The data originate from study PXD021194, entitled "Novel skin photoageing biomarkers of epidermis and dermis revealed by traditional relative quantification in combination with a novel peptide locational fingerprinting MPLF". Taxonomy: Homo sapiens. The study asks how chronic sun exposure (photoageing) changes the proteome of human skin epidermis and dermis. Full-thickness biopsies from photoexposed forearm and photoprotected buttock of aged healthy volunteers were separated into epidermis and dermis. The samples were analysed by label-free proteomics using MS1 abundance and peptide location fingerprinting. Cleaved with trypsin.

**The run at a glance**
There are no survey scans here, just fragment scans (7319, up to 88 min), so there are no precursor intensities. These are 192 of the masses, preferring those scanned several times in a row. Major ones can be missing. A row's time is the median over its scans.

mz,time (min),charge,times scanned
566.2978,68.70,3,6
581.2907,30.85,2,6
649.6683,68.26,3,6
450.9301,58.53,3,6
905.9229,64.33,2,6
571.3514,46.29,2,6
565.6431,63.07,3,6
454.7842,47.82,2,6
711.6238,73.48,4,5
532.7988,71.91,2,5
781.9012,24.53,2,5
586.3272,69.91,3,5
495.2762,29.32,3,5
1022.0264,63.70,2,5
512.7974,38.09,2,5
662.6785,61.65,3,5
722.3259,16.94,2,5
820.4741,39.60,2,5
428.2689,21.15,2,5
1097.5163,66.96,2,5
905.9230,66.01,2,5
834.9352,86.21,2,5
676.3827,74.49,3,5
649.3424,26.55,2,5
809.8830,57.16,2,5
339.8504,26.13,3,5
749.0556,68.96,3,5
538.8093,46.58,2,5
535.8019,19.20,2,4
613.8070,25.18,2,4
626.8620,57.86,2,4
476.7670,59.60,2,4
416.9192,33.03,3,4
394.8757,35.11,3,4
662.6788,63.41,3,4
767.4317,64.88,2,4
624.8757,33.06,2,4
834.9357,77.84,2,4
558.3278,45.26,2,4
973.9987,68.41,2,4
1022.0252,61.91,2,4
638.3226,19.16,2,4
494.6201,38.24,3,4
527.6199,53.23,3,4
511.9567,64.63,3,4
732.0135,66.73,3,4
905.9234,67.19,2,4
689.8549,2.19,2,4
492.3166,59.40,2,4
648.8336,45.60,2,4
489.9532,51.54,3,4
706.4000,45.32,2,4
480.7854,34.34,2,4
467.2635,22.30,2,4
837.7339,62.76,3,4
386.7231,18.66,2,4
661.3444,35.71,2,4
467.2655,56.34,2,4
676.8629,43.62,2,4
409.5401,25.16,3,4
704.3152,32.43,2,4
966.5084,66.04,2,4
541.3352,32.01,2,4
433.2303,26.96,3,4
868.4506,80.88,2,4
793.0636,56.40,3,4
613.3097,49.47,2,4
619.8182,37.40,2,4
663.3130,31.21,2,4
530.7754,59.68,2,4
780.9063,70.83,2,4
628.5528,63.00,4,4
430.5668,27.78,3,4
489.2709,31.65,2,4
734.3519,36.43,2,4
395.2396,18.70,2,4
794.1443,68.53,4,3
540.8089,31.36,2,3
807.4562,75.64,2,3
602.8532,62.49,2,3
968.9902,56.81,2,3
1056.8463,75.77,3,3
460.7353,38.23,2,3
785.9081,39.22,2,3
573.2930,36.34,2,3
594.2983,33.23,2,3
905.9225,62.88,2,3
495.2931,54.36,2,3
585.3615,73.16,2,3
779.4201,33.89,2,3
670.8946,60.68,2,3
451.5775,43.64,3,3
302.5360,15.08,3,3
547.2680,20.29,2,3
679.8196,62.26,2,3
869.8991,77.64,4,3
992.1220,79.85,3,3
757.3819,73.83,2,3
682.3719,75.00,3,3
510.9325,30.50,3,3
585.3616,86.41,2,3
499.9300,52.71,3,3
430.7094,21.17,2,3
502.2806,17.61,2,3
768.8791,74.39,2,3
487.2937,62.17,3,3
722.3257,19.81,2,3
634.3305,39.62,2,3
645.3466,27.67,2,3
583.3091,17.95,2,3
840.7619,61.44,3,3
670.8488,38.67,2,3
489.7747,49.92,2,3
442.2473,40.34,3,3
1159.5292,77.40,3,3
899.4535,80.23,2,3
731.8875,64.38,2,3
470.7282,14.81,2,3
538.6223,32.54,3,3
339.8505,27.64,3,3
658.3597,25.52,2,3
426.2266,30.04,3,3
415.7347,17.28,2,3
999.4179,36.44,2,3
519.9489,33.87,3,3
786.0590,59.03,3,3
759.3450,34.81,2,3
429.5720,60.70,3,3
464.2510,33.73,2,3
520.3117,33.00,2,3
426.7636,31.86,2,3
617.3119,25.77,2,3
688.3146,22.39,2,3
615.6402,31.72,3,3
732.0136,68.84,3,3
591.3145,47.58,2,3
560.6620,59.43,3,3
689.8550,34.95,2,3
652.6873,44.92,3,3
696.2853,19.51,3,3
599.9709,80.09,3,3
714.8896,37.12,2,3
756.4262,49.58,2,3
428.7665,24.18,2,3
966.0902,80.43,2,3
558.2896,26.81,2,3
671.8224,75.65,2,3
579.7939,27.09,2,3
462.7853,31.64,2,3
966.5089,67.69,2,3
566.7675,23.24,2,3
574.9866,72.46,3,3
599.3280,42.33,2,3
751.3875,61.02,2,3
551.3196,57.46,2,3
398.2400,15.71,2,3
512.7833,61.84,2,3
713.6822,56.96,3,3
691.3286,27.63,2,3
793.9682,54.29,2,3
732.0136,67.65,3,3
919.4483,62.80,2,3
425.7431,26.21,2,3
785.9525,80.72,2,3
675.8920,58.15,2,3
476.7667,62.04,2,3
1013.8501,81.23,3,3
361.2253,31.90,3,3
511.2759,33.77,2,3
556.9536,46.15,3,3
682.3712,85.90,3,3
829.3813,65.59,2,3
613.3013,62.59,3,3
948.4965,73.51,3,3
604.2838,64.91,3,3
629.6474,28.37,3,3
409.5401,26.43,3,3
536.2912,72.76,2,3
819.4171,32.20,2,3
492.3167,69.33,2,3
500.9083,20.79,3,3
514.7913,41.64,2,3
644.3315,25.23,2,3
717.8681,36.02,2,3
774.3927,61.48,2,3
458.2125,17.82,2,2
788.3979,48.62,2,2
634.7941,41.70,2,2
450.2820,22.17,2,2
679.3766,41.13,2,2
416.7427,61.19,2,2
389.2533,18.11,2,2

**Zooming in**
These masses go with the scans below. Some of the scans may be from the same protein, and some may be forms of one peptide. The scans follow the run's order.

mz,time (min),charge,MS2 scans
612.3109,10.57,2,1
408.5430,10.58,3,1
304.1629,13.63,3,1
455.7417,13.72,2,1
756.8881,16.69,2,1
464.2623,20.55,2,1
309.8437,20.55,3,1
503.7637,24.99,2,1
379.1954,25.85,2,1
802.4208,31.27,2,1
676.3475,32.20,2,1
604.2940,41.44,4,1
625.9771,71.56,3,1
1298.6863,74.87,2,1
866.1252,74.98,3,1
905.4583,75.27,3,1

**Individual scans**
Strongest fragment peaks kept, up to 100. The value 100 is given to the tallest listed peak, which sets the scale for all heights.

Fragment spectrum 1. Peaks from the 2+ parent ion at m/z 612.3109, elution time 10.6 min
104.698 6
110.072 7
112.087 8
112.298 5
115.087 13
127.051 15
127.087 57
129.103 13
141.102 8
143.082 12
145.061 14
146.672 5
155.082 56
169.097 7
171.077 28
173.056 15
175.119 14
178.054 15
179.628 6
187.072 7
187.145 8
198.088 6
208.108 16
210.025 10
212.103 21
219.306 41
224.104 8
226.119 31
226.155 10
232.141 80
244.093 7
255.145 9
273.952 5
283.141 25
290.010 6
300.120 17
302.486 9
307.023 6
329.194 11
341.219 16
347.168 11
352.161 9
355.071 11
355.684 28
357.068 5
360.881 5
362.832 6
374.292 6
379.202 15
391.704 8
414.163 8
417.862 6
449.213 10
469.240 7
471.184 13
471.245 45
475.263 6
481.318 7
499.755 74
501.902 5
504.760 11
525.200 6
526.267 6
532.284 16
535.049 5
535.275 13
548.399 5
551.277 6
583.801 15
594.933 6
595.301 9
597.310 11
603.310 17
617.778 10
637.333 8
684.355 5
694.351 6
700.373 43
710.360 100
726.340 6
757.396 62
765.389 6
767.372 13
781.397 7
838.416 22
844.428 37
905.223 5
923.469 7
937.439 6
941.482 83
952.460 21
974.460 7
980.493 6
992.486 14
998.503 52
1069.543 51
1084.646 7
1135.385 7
Putative peptide: GPAGPSGPAGKDGR [99%]
Protein: Collagen alpha-2(I) chain (COL1A2, P08123)
Labelled peaks:
112.09 R-NH3 immonium
127.05 internal SG-H2O
127.09 a2
141.10 internal PA-CO
145.06 internal SG
155.08 b2
169.10 internal PA
173.06 internal DG
175.12 y1
208.11 b3-H2O
226.12 b3
232.14 y2
255.15 a4
283.14 b4
347.17 y3
379.20 y8++
449.21 b6-H2O
469.24 internal PAGKD
471.25 y10++
475.26 y4
499.76 y11++
526.27 y12-H2O++
532.28 y5
535.28 y12++
583.80 y13++
700.37 y7
757.40 y8
844.43 y9
923.47 y10-H2O
941.48 y10
980.49 y11-H2O
992.49 b12
998.50 y11
1069.54 y12

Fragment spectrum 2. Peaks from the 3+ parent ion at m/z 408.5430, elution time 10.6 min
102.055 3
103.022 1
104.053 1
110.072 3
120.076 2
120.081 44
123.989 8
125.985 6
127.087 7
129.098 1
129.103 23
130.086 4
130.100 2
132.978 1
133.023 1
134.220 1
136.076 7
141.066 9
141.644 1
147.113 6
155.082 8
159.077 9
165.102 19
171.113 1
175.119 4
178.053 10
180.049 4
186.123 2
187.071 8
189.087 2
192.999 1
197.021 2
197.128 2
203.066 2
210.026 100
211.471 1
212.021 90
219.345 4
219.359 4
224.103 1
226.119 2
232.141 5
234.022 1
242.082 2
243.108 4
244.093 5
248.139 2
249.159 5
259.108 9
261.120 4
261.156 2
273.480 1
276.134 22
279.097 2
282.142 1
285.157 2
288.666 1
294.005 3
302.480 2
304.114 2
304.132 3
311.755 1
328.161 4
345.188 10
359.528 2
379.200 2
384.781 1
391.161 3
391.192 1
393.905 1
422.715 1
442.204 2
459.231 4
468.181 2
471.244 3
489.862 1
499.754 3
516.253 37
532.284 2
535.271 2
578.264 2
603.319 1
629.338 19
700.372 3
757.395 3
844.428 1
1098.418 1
The same neutral mass as scan 1, at another charge and at about the same time. Recurring here: scan 1's y5, y7, y8, y8++, y9, y10++, y11++ and y12++.
Putative peptide: GPAGPSGPAGKDGR [90%]
Protein: Collagen alpha-2(I) chain (COL1A2, P08123)
Labelled peaks:
127.09 a2
155.08 b2
175.12 y1
226.12 b3
232.14 y2
379.20 y8++
422.72 y9++
471.24 y10++
499.75 y11++
516.25 b13-H2O++
532.28 y5
535.27 y12++
603.32 y6
700.37 y7
757.40 y8
844.43 y9

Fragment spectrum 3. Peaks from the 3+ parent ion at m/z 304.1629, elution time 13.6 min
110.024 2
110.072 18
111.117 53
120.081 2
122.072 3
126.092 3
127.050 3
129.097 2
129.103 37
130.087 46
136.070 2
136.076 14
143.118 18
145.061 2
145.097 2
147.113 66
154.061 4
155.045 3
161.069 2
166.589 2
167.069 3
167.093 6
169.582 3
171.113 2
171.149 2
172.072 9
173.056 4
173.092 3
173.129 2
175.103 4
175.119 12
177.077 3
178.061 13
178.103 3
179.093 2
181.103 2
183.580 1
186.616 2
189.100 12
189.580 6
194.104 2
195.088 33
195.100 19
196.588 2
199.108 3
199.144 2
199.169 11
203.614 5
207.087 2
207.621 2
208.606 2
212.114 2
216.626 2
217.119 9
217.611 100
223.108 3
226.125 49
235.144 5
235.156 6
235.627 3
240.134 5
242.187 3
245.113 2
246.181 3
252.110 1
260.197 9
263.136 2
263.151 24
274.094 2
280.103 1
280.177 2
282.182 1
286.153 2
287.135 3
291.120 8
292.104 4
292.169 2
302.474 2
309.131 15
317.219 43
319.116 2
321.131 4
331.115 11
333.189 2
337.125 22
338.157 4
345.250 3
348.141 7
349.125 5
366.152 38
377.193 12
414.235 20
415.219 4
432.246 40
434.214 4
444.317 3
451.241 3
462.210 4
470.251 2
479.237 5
Putative peptide: GHNGLDGLK [99%]
Protein: Collagen alpha-2(I) chain (COL1A2, P08123)
Labelled peaks:
110.07 H immonium
129.10 y1-H2O
130.09 y1-NH3
147.11 y1
167.09 a2
177.08 b2-H2O
183.58 b4++
195.09 b2
207.62 y4-H2O++
216.63 y4++
242.19 y2-H2O
260.20 y2
291.12 b3-H2O
292.10 b3-NH3
309.13 b3
317.22 y3
338.16 a4
348.14 b4-H2O
349.13 b4-NH3
366.15 b4
414.24 y4-H2O
415.22 y4-NH3
432.25 y4
451.24 a5
462.21 b5-NH3
479.24 b5

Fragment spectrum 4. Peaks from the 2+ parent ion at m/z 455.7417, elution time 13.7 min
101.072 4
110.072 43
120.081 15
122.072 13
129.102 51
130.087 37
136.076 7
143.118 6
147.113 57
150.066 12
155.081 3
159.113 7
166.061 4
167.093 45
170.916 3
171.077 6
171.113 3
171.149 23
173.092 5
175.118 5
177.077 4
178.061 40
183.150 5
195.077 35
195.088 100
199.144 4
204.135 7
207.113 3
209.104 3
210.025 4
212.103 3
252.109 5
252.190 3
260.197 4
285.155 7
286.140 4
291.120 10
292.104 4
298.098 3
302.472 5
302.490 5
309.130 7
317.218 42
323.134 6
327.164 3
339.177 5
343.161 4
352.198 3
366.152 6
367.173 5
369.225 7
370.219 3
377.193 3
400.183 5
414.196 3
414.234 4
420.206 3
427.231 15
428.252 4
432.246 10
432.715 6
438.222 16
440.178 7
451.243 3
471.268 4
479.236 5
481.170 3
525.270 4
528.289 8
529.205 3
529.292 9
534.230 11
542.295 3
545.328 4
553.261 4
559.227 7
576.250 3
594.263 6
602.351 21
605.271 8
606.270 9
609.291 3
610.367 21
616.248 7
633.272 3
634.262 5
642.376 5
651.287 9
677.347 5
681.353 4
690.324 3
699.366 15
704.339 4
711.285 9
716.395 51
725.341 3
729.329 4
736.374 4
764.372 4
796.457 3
The same neutral mass as scan 3, in a different charge state and at about the same time. Recurring here: that scan's b2, b3, b4, b5, y1, y2, y3 and y4.
Putative peptide: GHNGLDGLK [99%]
Protein: Collagen alpha-2(I) chain (COL1A2, P08123)
Labelled peaks:
110.07 H immonium
129.10 y1-H2O
130.09 y1-NH3
143.12 internal GL-CO
147.11 y1
167.09 a2
171.11 internal GL
177.08 b2-H2O
195.09 b2
252.11 internal HN
260.20 y2
285.16 internal NGL
286.14 internal GLD
291.12 b3-H2O
292.10 b3-NH3
309.13 b3
317.22 y3
343.16 internal GLDG
366.15 b4
400.18 internal NGLD
414.23 y4-H2O
427.23 y8++
432.25 y4
451.24 a5
479.24 b5
545.33 y5
576.25 b6-H2O
594.26 b6
602.35 y6
633.27 b7-H2O
634.26 b7-NH3
651.29 b7
699.37 y7-NH3
716.40 y7
736.37 a8
764.37 b8

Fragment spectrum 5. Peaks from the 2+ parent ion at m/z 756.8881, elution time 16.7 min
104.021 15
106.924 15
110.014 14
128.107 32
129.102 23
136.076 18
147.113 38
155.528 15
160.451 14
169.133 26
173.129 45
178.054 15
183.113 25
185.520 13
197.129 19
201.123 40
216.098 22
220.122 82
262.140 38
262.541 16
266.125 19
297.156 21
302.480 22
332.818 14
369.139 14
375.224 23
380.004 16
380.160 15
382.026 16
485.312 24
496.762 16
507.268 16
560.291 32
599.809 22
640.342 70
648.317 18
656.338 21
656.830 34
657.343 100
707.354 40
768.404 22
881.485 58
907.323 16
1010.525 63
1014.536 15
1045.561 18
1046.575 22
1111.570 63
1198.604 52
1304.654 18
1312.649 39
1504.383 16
Putative peptide: VTNSTELQHQLDK [99%]
Protein: Early endosome antigen 1 (EEA1, Q15075)
Labelled peaks:
129.10 y1-H2O
147.11 y1
173.13 a2
183.11 b2-H2O
201.12 b2
216.10 internal TN
262.14 y2
266.13 internal QH
297.16 b3-H2O
375.22 y3
496.76 y8-H2O++
507.27 internal LQHQ
599.81 y10++
640.34 y5
648.32 y11-NH3++
656.83 y11++
707.35 y12++
768.40 y6
881.49 y7
1010.53 y8
1111.57 y9
1198.60 y10
1312.65 y11

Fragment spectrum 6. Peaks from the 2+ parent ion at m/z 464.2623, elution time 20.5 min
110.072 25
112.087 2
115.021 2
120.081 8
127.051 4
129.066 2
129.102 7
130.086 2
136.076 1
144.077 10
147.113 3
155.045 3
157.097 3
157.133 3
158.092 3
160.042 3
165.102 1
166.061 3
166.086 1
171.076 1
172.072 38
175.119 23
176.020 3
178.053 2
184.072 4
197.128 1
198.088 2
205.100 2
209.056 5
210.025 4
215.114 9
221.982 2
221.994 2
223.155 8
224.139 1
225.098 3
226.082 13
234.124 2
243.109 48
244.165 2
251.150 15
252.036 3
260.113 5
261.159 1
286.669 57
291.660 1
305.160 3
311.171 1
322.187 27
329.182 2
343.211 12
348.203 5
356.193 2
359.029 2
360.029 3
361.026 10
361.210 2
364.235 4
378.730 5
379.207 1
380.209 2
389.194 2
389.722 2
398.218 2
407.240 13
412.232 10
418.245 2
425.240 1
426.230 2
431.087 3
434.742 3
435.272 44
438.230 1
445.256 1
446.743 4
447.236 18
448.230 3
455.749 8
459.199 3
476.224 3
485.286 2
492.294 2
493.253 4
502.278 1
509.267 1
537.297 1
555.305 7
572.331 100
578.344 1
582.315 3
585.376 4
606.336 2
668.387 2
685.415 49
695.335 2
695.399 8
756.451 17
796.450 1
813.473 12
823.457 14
Putative peptide: NGAIHIFR [99%]
Protein: Periostin (POSTN, Q15063)
Labelled peaks:
110.07 H immonium
112.09 R-NH3 immonium
120.08 F immonium
129.07 internal GA
144.08 a2
155.05 b2-NH3
158.09 y1-NH3
172.07 b2
175.12 y1
215.11 a3
223.16 internal IH-CO
225.10 b3-H2O
226.08 b3-NH3
243.11 b3
251.15 internal IH
261.16 internal IF
286.67 y4++
305.16 y2-NH3
322.19 y2
343.21 y5++
356.19 b4
364.24 internal IHI
378.73 y6++
379.21 internal GAIH
398.22 internal HIF
407.24 y7++
418.25 y3-NH3
435.27 y3
455.75 precursor-NH3++
476.22 b5-NH3
493.25 b5
555.31 y4-NH3
572.33 y4
578.34 a6
606.34 b6
668.39 y5-NH3
685.42 y5
756.45 y6
796.45 y7-NH3
813.47 y7

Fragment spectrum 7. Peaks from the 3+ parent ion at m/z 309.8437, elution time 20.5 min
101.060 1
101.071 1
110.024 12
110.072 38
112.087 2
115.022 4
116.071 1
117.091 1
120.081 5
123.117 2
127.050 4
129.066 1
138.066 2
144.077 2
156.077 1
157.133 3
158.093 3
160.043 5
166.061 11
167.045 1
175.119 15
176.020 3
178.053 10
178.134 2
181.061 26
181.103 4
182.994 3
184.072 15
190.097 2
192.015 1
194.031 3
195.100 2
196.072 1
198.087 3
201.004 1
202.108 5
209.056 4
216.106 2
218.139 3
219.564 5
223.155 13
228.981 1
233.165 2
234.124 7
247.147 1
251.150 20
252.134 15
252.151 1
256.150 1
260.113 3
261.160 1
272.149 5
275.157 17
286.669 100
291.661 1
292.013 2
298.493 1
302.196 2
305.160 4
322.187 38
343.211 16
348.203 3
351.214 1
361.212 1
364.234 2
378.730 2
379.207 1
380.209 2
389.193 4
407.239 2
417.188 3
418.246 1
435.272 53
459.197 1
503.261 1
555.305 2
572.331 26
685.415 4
The same neutral mass as scan 6, in a different charge state and at about the same time. The peaks in common include scan 6's y2, y3, y4, y4++, y5, y5++, y6++ and y7++.
Putative peptide: NGAIHIFR [99%]
Protein: Periostin (POSTN, Q15063)
Labelled peaks:
101.07 internal GA-CO
110.07 H immonium
112.09 R-NH3 immonium
120.08 F immonium
129.07 internal GA
144.08 a2
158.09 y1-NH3
175.12 y1
218.14 y3++
223.16 internal IH-CO
233.17 internal IF-CO
251.15 internal IH
261.16 internal IF
286.67 y4++
305.16 y2-NH3
322.19 y2
343.21 y5++
364.23 internal IHI
378.73 y6++
379.21 internal GAIH
407.24 y7++
418.25 y3-NH3
435.27 y3
555.31 y4-NH3
572.33 y4
685.42 y5

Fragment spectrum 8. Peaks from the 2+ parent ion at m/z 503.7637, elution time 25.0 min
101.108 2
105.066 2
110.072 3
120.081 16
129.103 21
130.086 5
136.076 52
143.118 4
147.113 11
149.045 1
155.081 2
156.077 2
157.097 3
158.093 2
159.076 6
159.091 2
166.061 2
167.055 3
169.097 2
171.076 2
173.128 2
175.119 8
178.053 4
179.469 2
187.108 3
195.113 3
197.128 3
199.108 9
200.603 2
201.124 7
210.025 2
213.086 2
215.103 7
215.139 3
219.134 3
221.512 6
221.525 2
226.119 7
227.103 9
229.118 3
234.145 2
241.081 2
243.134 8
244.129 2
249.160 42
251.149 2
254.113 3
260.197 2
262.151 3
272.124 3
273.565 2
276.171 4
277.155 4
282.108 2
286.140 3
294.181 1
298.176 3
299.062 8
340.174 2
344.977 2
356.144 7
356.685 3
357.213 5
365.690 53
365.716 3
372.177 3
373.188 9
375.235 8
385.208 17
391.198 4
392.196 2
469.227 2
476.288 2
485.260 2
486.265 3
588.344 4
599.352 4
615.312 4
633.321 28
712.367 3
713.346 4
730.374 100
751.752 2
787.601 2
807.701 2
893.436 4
Putative peptide: IYPEELSR [99%]
Protein: Podocan (PODN, Q7Z5L7)
Labelled peaks:
136.08 Y immonium
158.09 y1-NH3
173.13 internal LS-CO
175.12 y1
199.11 internal PE-CO
201.12 internal LS
215.14 internal EL-CO
227.10 internal PE
243.13 internal EL
244.13 y4-NH3++
249.16 a2
262.15 y2
277.16 b2
356.14 internal PEE
356.69 y6-H2O++
365.69 y6++
372.18 internal EEL
375.24 y3
469.23 internal PEEL
486.27 y4-H2O
615.31 y5-H2O
633.32 y5
712.37 y6-H2O
713.35 y6-NH3
730.37 y6
893.44 y7

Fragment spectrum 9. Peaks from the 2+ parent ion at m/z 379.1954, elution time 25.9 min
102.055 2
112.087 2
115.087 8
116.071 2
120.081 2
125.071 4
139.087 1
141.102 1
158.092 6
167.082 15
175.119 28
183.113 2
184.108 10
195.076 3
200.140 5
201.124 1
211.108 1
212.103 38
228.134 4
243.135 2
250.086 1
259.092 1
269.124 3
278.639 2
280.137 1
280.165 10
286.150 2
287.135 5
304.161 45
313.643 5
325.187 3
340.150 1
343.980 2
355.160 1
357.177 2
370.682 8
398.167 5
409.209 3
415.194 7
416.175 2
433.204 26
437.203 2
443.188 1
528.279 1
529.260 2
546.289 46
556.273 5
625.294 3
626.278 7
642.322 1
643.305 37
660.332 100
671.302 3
Putative peptide: GGLPEER [95%]
Protein: Homeobox protein Hox-D10 (HOXD10, P28358)
Labelled peaks:
102.06 E immonium
112.09 R-NH3 immonium
158.09 y1-NH3
175.12 y1
200.14 a3
228.13 b3
286.15 y2-H2O
287.14 y2-NH3
304.16 y2
325.19 b4
370.68 precursor-NH3++
415.19 y3-H2O
416.18 y3-NH3
433.20 y3

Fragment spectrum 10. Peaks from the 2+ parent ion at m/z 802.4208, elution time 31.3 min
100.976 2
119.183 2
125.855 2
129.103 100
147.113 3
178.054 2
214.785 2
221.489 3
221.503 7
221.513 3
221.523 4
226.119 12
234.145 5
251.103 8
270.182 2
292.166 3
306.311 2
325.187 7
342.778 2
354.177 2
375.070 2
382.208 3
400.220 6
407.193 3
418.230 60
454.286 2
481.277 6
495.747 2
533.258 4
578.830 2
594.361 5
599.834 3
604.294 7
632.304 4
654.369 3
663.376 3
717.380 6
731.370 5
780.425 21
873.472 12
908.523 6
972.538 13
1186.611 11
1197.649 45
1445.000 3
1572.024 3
Putative peptide: DYKPQVGVIADPSSK [99%]
Protein: Collagen alpha-1(XII) chain (COL12A1, Q99715)
Labelled peaks:
129.10 y1-H2O
147.11 y1
226.12 internal PQ
234.15 y2
251.10 a2
270.18 internal GVI
292.17 internal YK
325.19 internal PQV
382.21 internal PQVG
400.22 y4-H2O
407.19 b3
418.23 y4
481.28 internal PQVGV
533.26 y5
594.36 internal PQVGVI
604.29 y6
632.30 b5
654.37 y13-H2O++
663.38 y13++
717.38 y7
731.37 b6
873.47 y9
972.54 y10
1186.61 b11
1197.65 y12

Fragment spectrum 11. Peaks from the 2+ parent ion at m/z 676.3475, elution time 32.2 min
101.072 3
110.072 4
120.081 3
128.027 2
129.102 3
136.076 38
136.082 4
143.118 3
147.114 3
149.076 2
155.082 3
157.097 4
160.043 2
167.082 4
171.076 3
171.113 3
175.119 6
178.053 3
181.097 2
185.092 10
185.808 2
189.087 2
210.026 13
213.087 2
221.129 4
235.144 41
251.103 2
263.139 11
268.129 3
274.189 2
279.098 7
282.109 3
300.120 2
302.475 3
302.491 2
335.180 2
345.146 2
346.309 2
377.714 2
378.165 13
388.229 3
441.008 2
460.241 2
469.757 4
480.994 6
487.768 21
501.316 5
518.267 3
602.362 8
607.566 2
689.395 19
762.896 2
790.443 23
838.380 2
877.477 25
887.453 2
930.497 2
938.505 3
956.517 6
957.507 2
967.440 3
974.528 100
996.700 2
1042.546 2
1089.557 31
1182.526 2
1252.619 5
Putative peptide: VYDPSTSTLNVR [99%]
Protein: Collagen alpha-1(XII) chain (COL12A1, Q99715)
Labelled peaks:
136.08 Y immonium
157.10 internal PS-CO
167.08 internal PS-H2O
171.08 internal ST-H2O
175.12 y1
185.09 internal PS
189.09 internal ST
213.09 internal DP
235.14 a2
251.10 internal YD-CO
263.14 b2
274.19 y2
279.10 internal YD
282.11 internal DPS-H2O
300.12 internal DPS
378.17 b3
388.23 y3
487.77 y9++
501.32 y4
602.36 y5
689.40 y6
790.44 y7
877.48 y8
956.52 y9-H2O
957.51 y9-NH3
974.53 y9
1089.56 y10
1252.62 y11

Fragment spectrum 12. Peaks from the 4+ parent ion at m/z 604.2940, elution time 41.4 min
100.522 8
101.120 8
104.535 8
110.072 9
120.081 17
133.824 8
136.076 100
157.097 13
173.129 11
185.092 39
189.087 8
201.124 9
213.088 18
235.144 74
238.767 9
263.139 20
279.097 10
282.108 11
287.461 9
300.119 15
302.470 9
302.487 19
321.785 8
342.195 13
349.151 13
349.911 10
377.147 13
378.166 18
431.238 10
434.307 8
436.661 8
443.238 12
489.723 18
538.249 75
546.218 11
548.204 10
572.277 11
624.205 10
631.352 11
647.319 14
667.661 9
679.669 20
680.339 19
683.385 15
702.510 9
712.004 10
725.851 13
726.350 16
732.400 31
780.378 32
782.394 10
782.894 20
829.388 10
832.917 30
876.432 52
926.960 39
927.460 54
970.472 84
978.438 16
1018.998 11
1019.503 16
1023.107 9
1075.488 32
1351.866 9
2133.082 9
Compared with scan 11, the neutral mass is about 1062.47 Da heavier. Shared peaks include that scan's b2 and b3. Moved by the same mass, divided by the ion's charge: scan 11's y9++ to 1019.00 (y18++ here).
Putative peptide: VYDPSTSTLNVRWDHAEGNPR [99%]
Protein: Collagen alpha-1(XII) chain (COL12A1, Q99715)
Labelled peaks:
110.07 H immonium
136.08 Y immonium
157.10 internal PS-CO
185.09 internal PS
189.09 internal ST
213.09 internal DP
235.14 a2
263.14 b2
279.10 internal YD
282.11 internal DPS-H2O
300.12 internal DPS
378.17 b3
443.24 y4
572.28 y5
647.32 y17+++
679.67 y18+++
725.85 y12++
726.35 y12++ isotope
780.38 y7
782.39 y13++
832.92 y14++
876.43 y15++
926.96 y16++
927.46 y16++ isotope
970.47 y17++
1019.00 y18++
1019.50 y18++ isotope

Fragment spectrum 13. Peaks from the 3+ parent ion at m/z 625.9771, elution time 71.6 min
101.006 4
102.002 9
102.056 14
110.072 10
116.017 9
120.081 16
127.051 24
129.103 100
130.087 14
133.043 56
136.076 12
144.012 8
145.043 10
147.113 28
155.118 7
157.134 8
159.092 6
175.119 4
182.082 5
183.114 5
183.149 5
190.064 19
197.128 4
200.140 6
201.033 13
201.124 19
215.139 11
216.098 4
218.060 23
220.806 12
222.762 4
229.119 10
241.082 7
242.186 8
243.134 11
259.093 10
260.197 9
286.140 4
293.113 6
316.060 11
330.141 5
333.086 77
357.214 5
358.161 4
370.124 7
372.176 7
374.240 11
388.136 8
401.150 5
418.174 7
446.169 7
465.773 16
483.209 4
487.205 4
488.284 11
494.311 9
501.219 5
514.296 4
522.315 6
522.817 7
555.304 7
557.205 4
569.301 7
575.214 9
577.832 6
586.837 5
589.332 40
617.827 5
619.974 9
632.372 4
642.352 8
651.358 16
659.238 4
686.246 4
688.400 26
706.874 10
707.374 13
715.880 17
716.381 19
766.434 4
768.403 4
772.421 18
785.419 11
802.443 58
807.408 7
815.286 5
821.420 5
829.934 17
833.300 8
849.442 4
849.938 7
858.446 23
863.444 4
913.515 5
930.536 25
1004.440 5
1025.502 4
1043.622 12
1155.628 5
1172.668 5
Putative peptide: C[Carbamidomethyl]GDLEEELKNVTNNLK [99%]
Protein: Tropomyosin alpha-4 chain (TPM4, P67936)
Labelled peaks:
102.06 E immonium
129.10 y1-H2O
130.09 y1-NH3
133.04 a1
147.11 y1
183.11 internal VT-H2O
190.06 a2
201.12 internal VT
215.14 internal LE-CO
216.10 internal TN
218.06 b2
229.12 internal DL
241.08 internal EE-H2O
242.19 y2-H2O
243.13 internal LE
259.09 internal EE
260.20 y2
286.14 internal GDL
330.14 internal TNN
333.09 b3
357.21 y3-NH3
358.16 internal DLE
370.12 internal EEE-H2O
372.18 internal LEE
374.24 y3
388.14 internal EEE
418.17 a4
446.17 b4
465.77 y8++
487.21 internal DLEE
488.28 y4
501.22 internal LEEE
522.32 y9++
522.82 y9++ isotope
557.21 b5-H2O
575.21 b5
577.83 y10-H2O++
586.84 y10++
589.33 y5
619.97 precursor-H2O+++
642.35 y11-H2O++
651.36 y11++
686.25 b6-H2O
688.40 y6
706.87 y12-H2O++
707.37 y12-H2O++ isotope
715.88 y12++
716.38 y12++ isotope
772.42 y13++
785.42 y7-NH3
802.44 y7
815.29 b7-H2O
821.42 y14-NH3++
829.93 y14++
833.30 b7
849.44 y15-H2O++
849.94 y15-NH3++
858.45 y15++
913.52 y8-NH3
930.54 y8
1043.62 y9
1172.67 y10

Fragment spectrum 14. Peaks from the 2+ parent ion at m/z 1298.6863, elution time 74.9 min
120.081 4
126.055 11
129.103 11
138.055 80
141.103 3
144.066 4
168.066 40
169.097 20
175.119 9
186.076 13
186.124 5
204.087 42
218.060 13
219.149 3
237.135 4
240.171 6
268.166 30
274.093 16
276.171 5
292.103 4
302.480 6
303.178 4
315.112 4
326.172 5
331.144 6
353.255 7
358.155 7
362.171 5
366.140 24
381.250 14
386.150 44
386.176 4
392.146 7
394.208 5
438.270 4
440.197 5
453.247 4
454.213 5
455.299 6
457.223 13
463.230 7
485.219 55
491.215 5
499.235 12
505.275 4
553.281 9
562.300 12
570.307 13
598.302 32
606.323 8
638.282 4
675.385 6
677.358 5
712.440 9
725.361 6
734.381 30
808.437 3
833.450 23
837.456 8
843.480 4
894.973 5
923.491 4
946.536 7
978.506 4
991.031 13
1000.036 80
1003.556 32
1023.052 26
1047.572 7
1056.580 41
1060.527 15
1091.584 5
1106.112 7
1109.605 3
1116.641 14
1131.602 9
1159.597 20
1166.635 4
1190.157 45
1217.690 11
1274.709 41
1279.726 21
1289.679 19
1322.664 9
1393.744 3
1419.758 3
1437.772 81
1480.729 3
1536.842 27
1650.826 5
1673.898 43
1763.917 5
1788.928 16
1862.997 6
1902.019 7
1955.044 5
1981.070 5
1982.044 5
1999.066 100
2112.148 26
Putative peptide: GC[Carbamidomethyl]PAVLPIDHVYGTLGIVGATTTQR [99%]
Protein: Periostin (POSTN, Q15063)
Labelled peaks:
141.10 internal PA-CO
169.10 internal PA
175.12 y1
218.06 b2
237.14 internal HV
268.17 internal PAV
303.18 y2
315.11 b3
326.17 internal PID
358.16 a4
381.25 internal PAVL
386.15 b4
457.22 a5
463.23 internal PIDH
485.22 b5
505.28 y4
562.30 internal PIDHV
570.31 a6
598.30 b6
606.32 y5
677.36 y6
725.36 internal PIDHVY
734.38 y7
808.44 b8
833.45 y8
837.46 y16++
894.97 y17++
946.54 y9
991.03 y19-H2O++
1000.04 y19++
1003.56 y10
1047.57 y20-H2O++
1056.58 y20++
1060.53 b10
1106.11 y21++
1116.64 y11
1131.60 a11
1159.60 b11
1190.16 y23++
1217.69 y12
1274.71 y13
1289.68 precursor-H2O++
1322.66 b12
1419.76 y14-H2O
1437.77 y14
1480.73 b14
1536.84 y15
1650.83 b16
1673.90 y16
1763.92 b17
1788.93 y17
1863.00 b18
1902.02 y18
1981.07 y19-H2O
1982.04 y19-NH3
1999.07 y19
2112.15 y20

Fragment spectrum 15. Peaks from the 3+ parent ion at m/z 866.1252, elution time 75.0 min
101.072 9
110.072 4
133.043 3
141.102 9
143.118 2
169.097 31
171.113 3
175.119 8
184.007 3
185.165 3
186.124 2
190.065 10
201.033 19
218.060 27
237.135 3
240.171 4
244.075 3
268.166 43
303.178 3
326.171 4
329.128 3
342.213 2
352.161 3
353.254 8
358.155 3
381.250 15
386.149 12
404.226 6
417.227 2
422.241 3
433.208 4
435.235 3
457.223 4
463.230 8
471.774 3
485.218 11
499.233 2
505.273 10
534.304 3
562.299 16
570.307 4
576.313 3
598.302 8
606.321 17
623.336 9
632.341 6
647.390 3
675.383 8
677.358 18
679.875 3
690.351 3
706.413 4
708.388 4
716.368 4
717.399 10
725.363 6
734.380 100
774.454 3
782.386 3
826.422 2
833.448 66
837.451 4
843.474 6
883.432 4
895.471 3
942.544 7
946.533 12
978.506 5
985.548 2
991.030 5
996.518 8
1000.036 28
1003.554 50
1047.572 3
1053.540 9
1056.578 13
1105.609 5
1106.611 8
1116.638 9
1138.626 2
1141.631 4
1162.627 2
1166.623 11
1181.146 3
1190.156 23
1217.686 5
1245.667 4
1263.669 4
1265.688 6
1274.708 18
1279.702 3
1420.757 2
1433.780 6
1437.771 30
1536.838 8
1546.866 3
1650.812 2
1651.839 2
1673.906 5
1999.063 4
The same neutral mass as scan 14, at another charge and at about the same time. Recurring here: that scan's y14, y15, y16, y16++, y19, y19++, y20++ and y23++.
Putative peptide: GC[Carbamidomethyl]PAVLPIDHVYGTLGIVGATTTQR [99%]
Protein: Periostin (POSTN, Q15063)
Labelled peaks:
101.07 Q immonium
110.07 H immonium
133.04 C(cam) immonium
141.10 internal PA-CO
143.12 internal AV-CO
169.10 internal PA
171.11 internal AV
175.12 y1
190.07 a2
218.06 b2
237.14 internal HV
268.17 internal PAV
303.18 y2
326.17 internal PID
329.13 internal C[Carbamidomethyl]PA
352.16 internal DHV
358.16 a4
381.25 internal PAVL
386.15 b4
404.23 y3
417.23 y8++
457.22 a5
463.23 internal PIDH
485.22 b5
505.27 y4
562.30 internal PIDHV
570.31 a6
598.30 b6
606.32 y5
677.36 y6
716.37 y7-H2O
725.36 internal PIDHVY
734.38 y7
833.45 y8
837.45 y16++
946.53 y9
985.55 y10-H2O
991.03 y19-H2O++
1000.04 y19++
1003.55 y10
1047.57 y20-H2O++
1056.58 y20++
1116.64 y11
1141.63 y22++
1181.15 y23-H2O++
1190.16 y23++
1217.69 y12
1274.71 y13
1437.77 y14
1536.84 y15
1673.91 y16
1999.06 y19

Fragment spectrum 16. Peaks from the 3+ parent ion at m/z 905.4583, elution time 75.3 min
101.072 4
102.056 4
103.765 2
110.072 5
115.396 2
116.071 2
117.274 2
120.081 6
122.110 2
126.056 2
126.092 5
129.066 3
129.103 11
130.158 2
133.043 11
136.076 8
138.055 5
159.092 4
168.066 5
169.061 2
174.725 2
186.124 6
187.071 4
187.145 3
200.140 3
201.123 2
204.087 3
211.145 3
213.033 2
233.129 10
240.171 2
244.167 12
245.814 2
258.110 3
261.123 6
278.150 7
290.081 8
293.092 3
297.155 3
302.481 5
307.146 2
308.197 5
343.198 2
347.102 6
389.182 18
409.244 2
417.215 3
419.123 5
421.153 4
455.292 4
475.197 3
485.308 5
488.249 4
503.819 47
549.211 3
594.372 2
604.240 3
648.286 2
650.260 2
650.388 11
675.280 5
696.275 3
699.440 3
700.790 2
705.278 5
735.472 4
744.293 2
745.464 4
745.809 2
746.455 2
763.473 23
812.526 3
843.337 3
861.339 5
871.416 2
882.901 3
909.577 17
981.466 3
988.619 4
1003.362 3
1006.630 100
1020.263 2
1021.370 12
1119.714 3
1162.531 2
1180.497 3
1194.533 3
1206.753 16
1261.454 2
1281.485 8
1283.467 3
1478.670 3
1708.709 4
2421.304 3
Putative peptide: GKC[Carbamidomethyl]EEAGEC[Carbamidomethyl]PYQVSLPPLTIQLPK [99%]
Protein: Fibroleukin (FGL2, Q14314)
Labelled peaks:
101.07 Q immonium
102.06 E immonium
129.07 internal AG
129.10 y1-H2O
133.04 C(cam) immonium
136.08 Y immonium
169.06 internal GE-H2O
186.12 b2
187.07 internal GE
201.12 internal SL
211.15 internal LP
233.13 internal PY-CO
244.17 y2
258.11 internal EAG
261.12 internal PY
290.08 internal C[Carbamidomethyl]E
308.20 internal LPP
343.20 internal TIQ
347.10 internal GEC[Carbamidomethyl]
389.18 internal PYQ
409.24 internal PPLT
419.12 internal C[Carbamidomethyl]EE
421.15 internal C[Carbamidomethyl]PY
455.29 y8++
475.20 b4
485.31 y4
488.25 internal PYQV
503.82 y9++
549.21 internal C[Carbamidomethyl]PYQ
604.24 b5
650.39 internal PPLTIQ
675.28 b6
696.28 b12-H2O++
699.44 y6
705.28 b12++
745.81 b13-H2O++
812.53 y7
843.34 b8-H2O
861.34 b8
909.58 y8
988.62 y9-H2O
1003.36 b9-H2O
1006.63 y9
1021.37 b9
1119.71 y10
1206.75 y11
1281.49 b11

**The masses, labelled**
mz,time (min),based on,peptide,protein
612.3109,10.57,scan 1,GPAGPSGPAGKDGR,COL1A2
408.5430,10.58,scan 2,GPAGPSGPAGKDGR,COL1A2
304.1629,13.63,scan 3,GHNGLDGLK,COL1A2
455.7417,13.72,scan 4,GHNGLDGLK,COL1A2
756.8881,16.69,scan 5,VTNSTELQHQLDK,EEA1
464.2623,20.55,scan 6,NGAIHIFR,POSTN
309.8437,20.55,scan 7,NGAIHIFR,POSTN
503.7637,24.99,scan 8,IYPEELSR,PODN
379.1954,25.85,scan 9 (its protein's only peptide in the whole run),GGLPEER,HOXD10 (rests on one peptide)
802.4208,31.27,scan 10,DYKPQVGVIADPSSK,COL12A1
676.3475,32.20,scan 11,VYDPSTSTLNVR,COL12A1
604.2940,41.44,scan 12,VYDPSTSTLNVRWDHAEGNPR,COL12A1
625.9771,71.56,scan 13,C[Carbamidomethyl]GDLEEELKNVTNNLK,TPM4
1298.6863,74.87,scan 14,GC[Carbamidomethyl]PAVLPIDHVYGTLGIVGATTTQR,POSTN
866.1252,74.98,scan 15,GC[Carbamidomethyl]PAVLPIDHVYGTLGIVGATTTQR,POSTN
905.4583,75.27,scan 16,GKC[Carbamidomethyl]EEAGEC[Carbamidomethyl]PYQVSLPPLTIQLPK,FGL2

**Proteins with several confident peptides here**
- Scans 1, 2, 3 and 4: 2 peptides of Collagen alpha-2(I) chain (COL1A2, P08123). These scans cover residues 181-189 and 1054-1067 of its 1366 residues.
- Scans 6, 7, 14 and 15: 2 peptides of Periostin (POSTN, Q15063). These scans cover residues 91-115 and 482-489 of its 836 residues.
- Scans 10, 11 and 12: 3 peptides of Collagen alpha-1(XII) chain (COL12A1, Q99715). These scans cover residues 1852-1872 and 2603-2617 of its 3063 residues.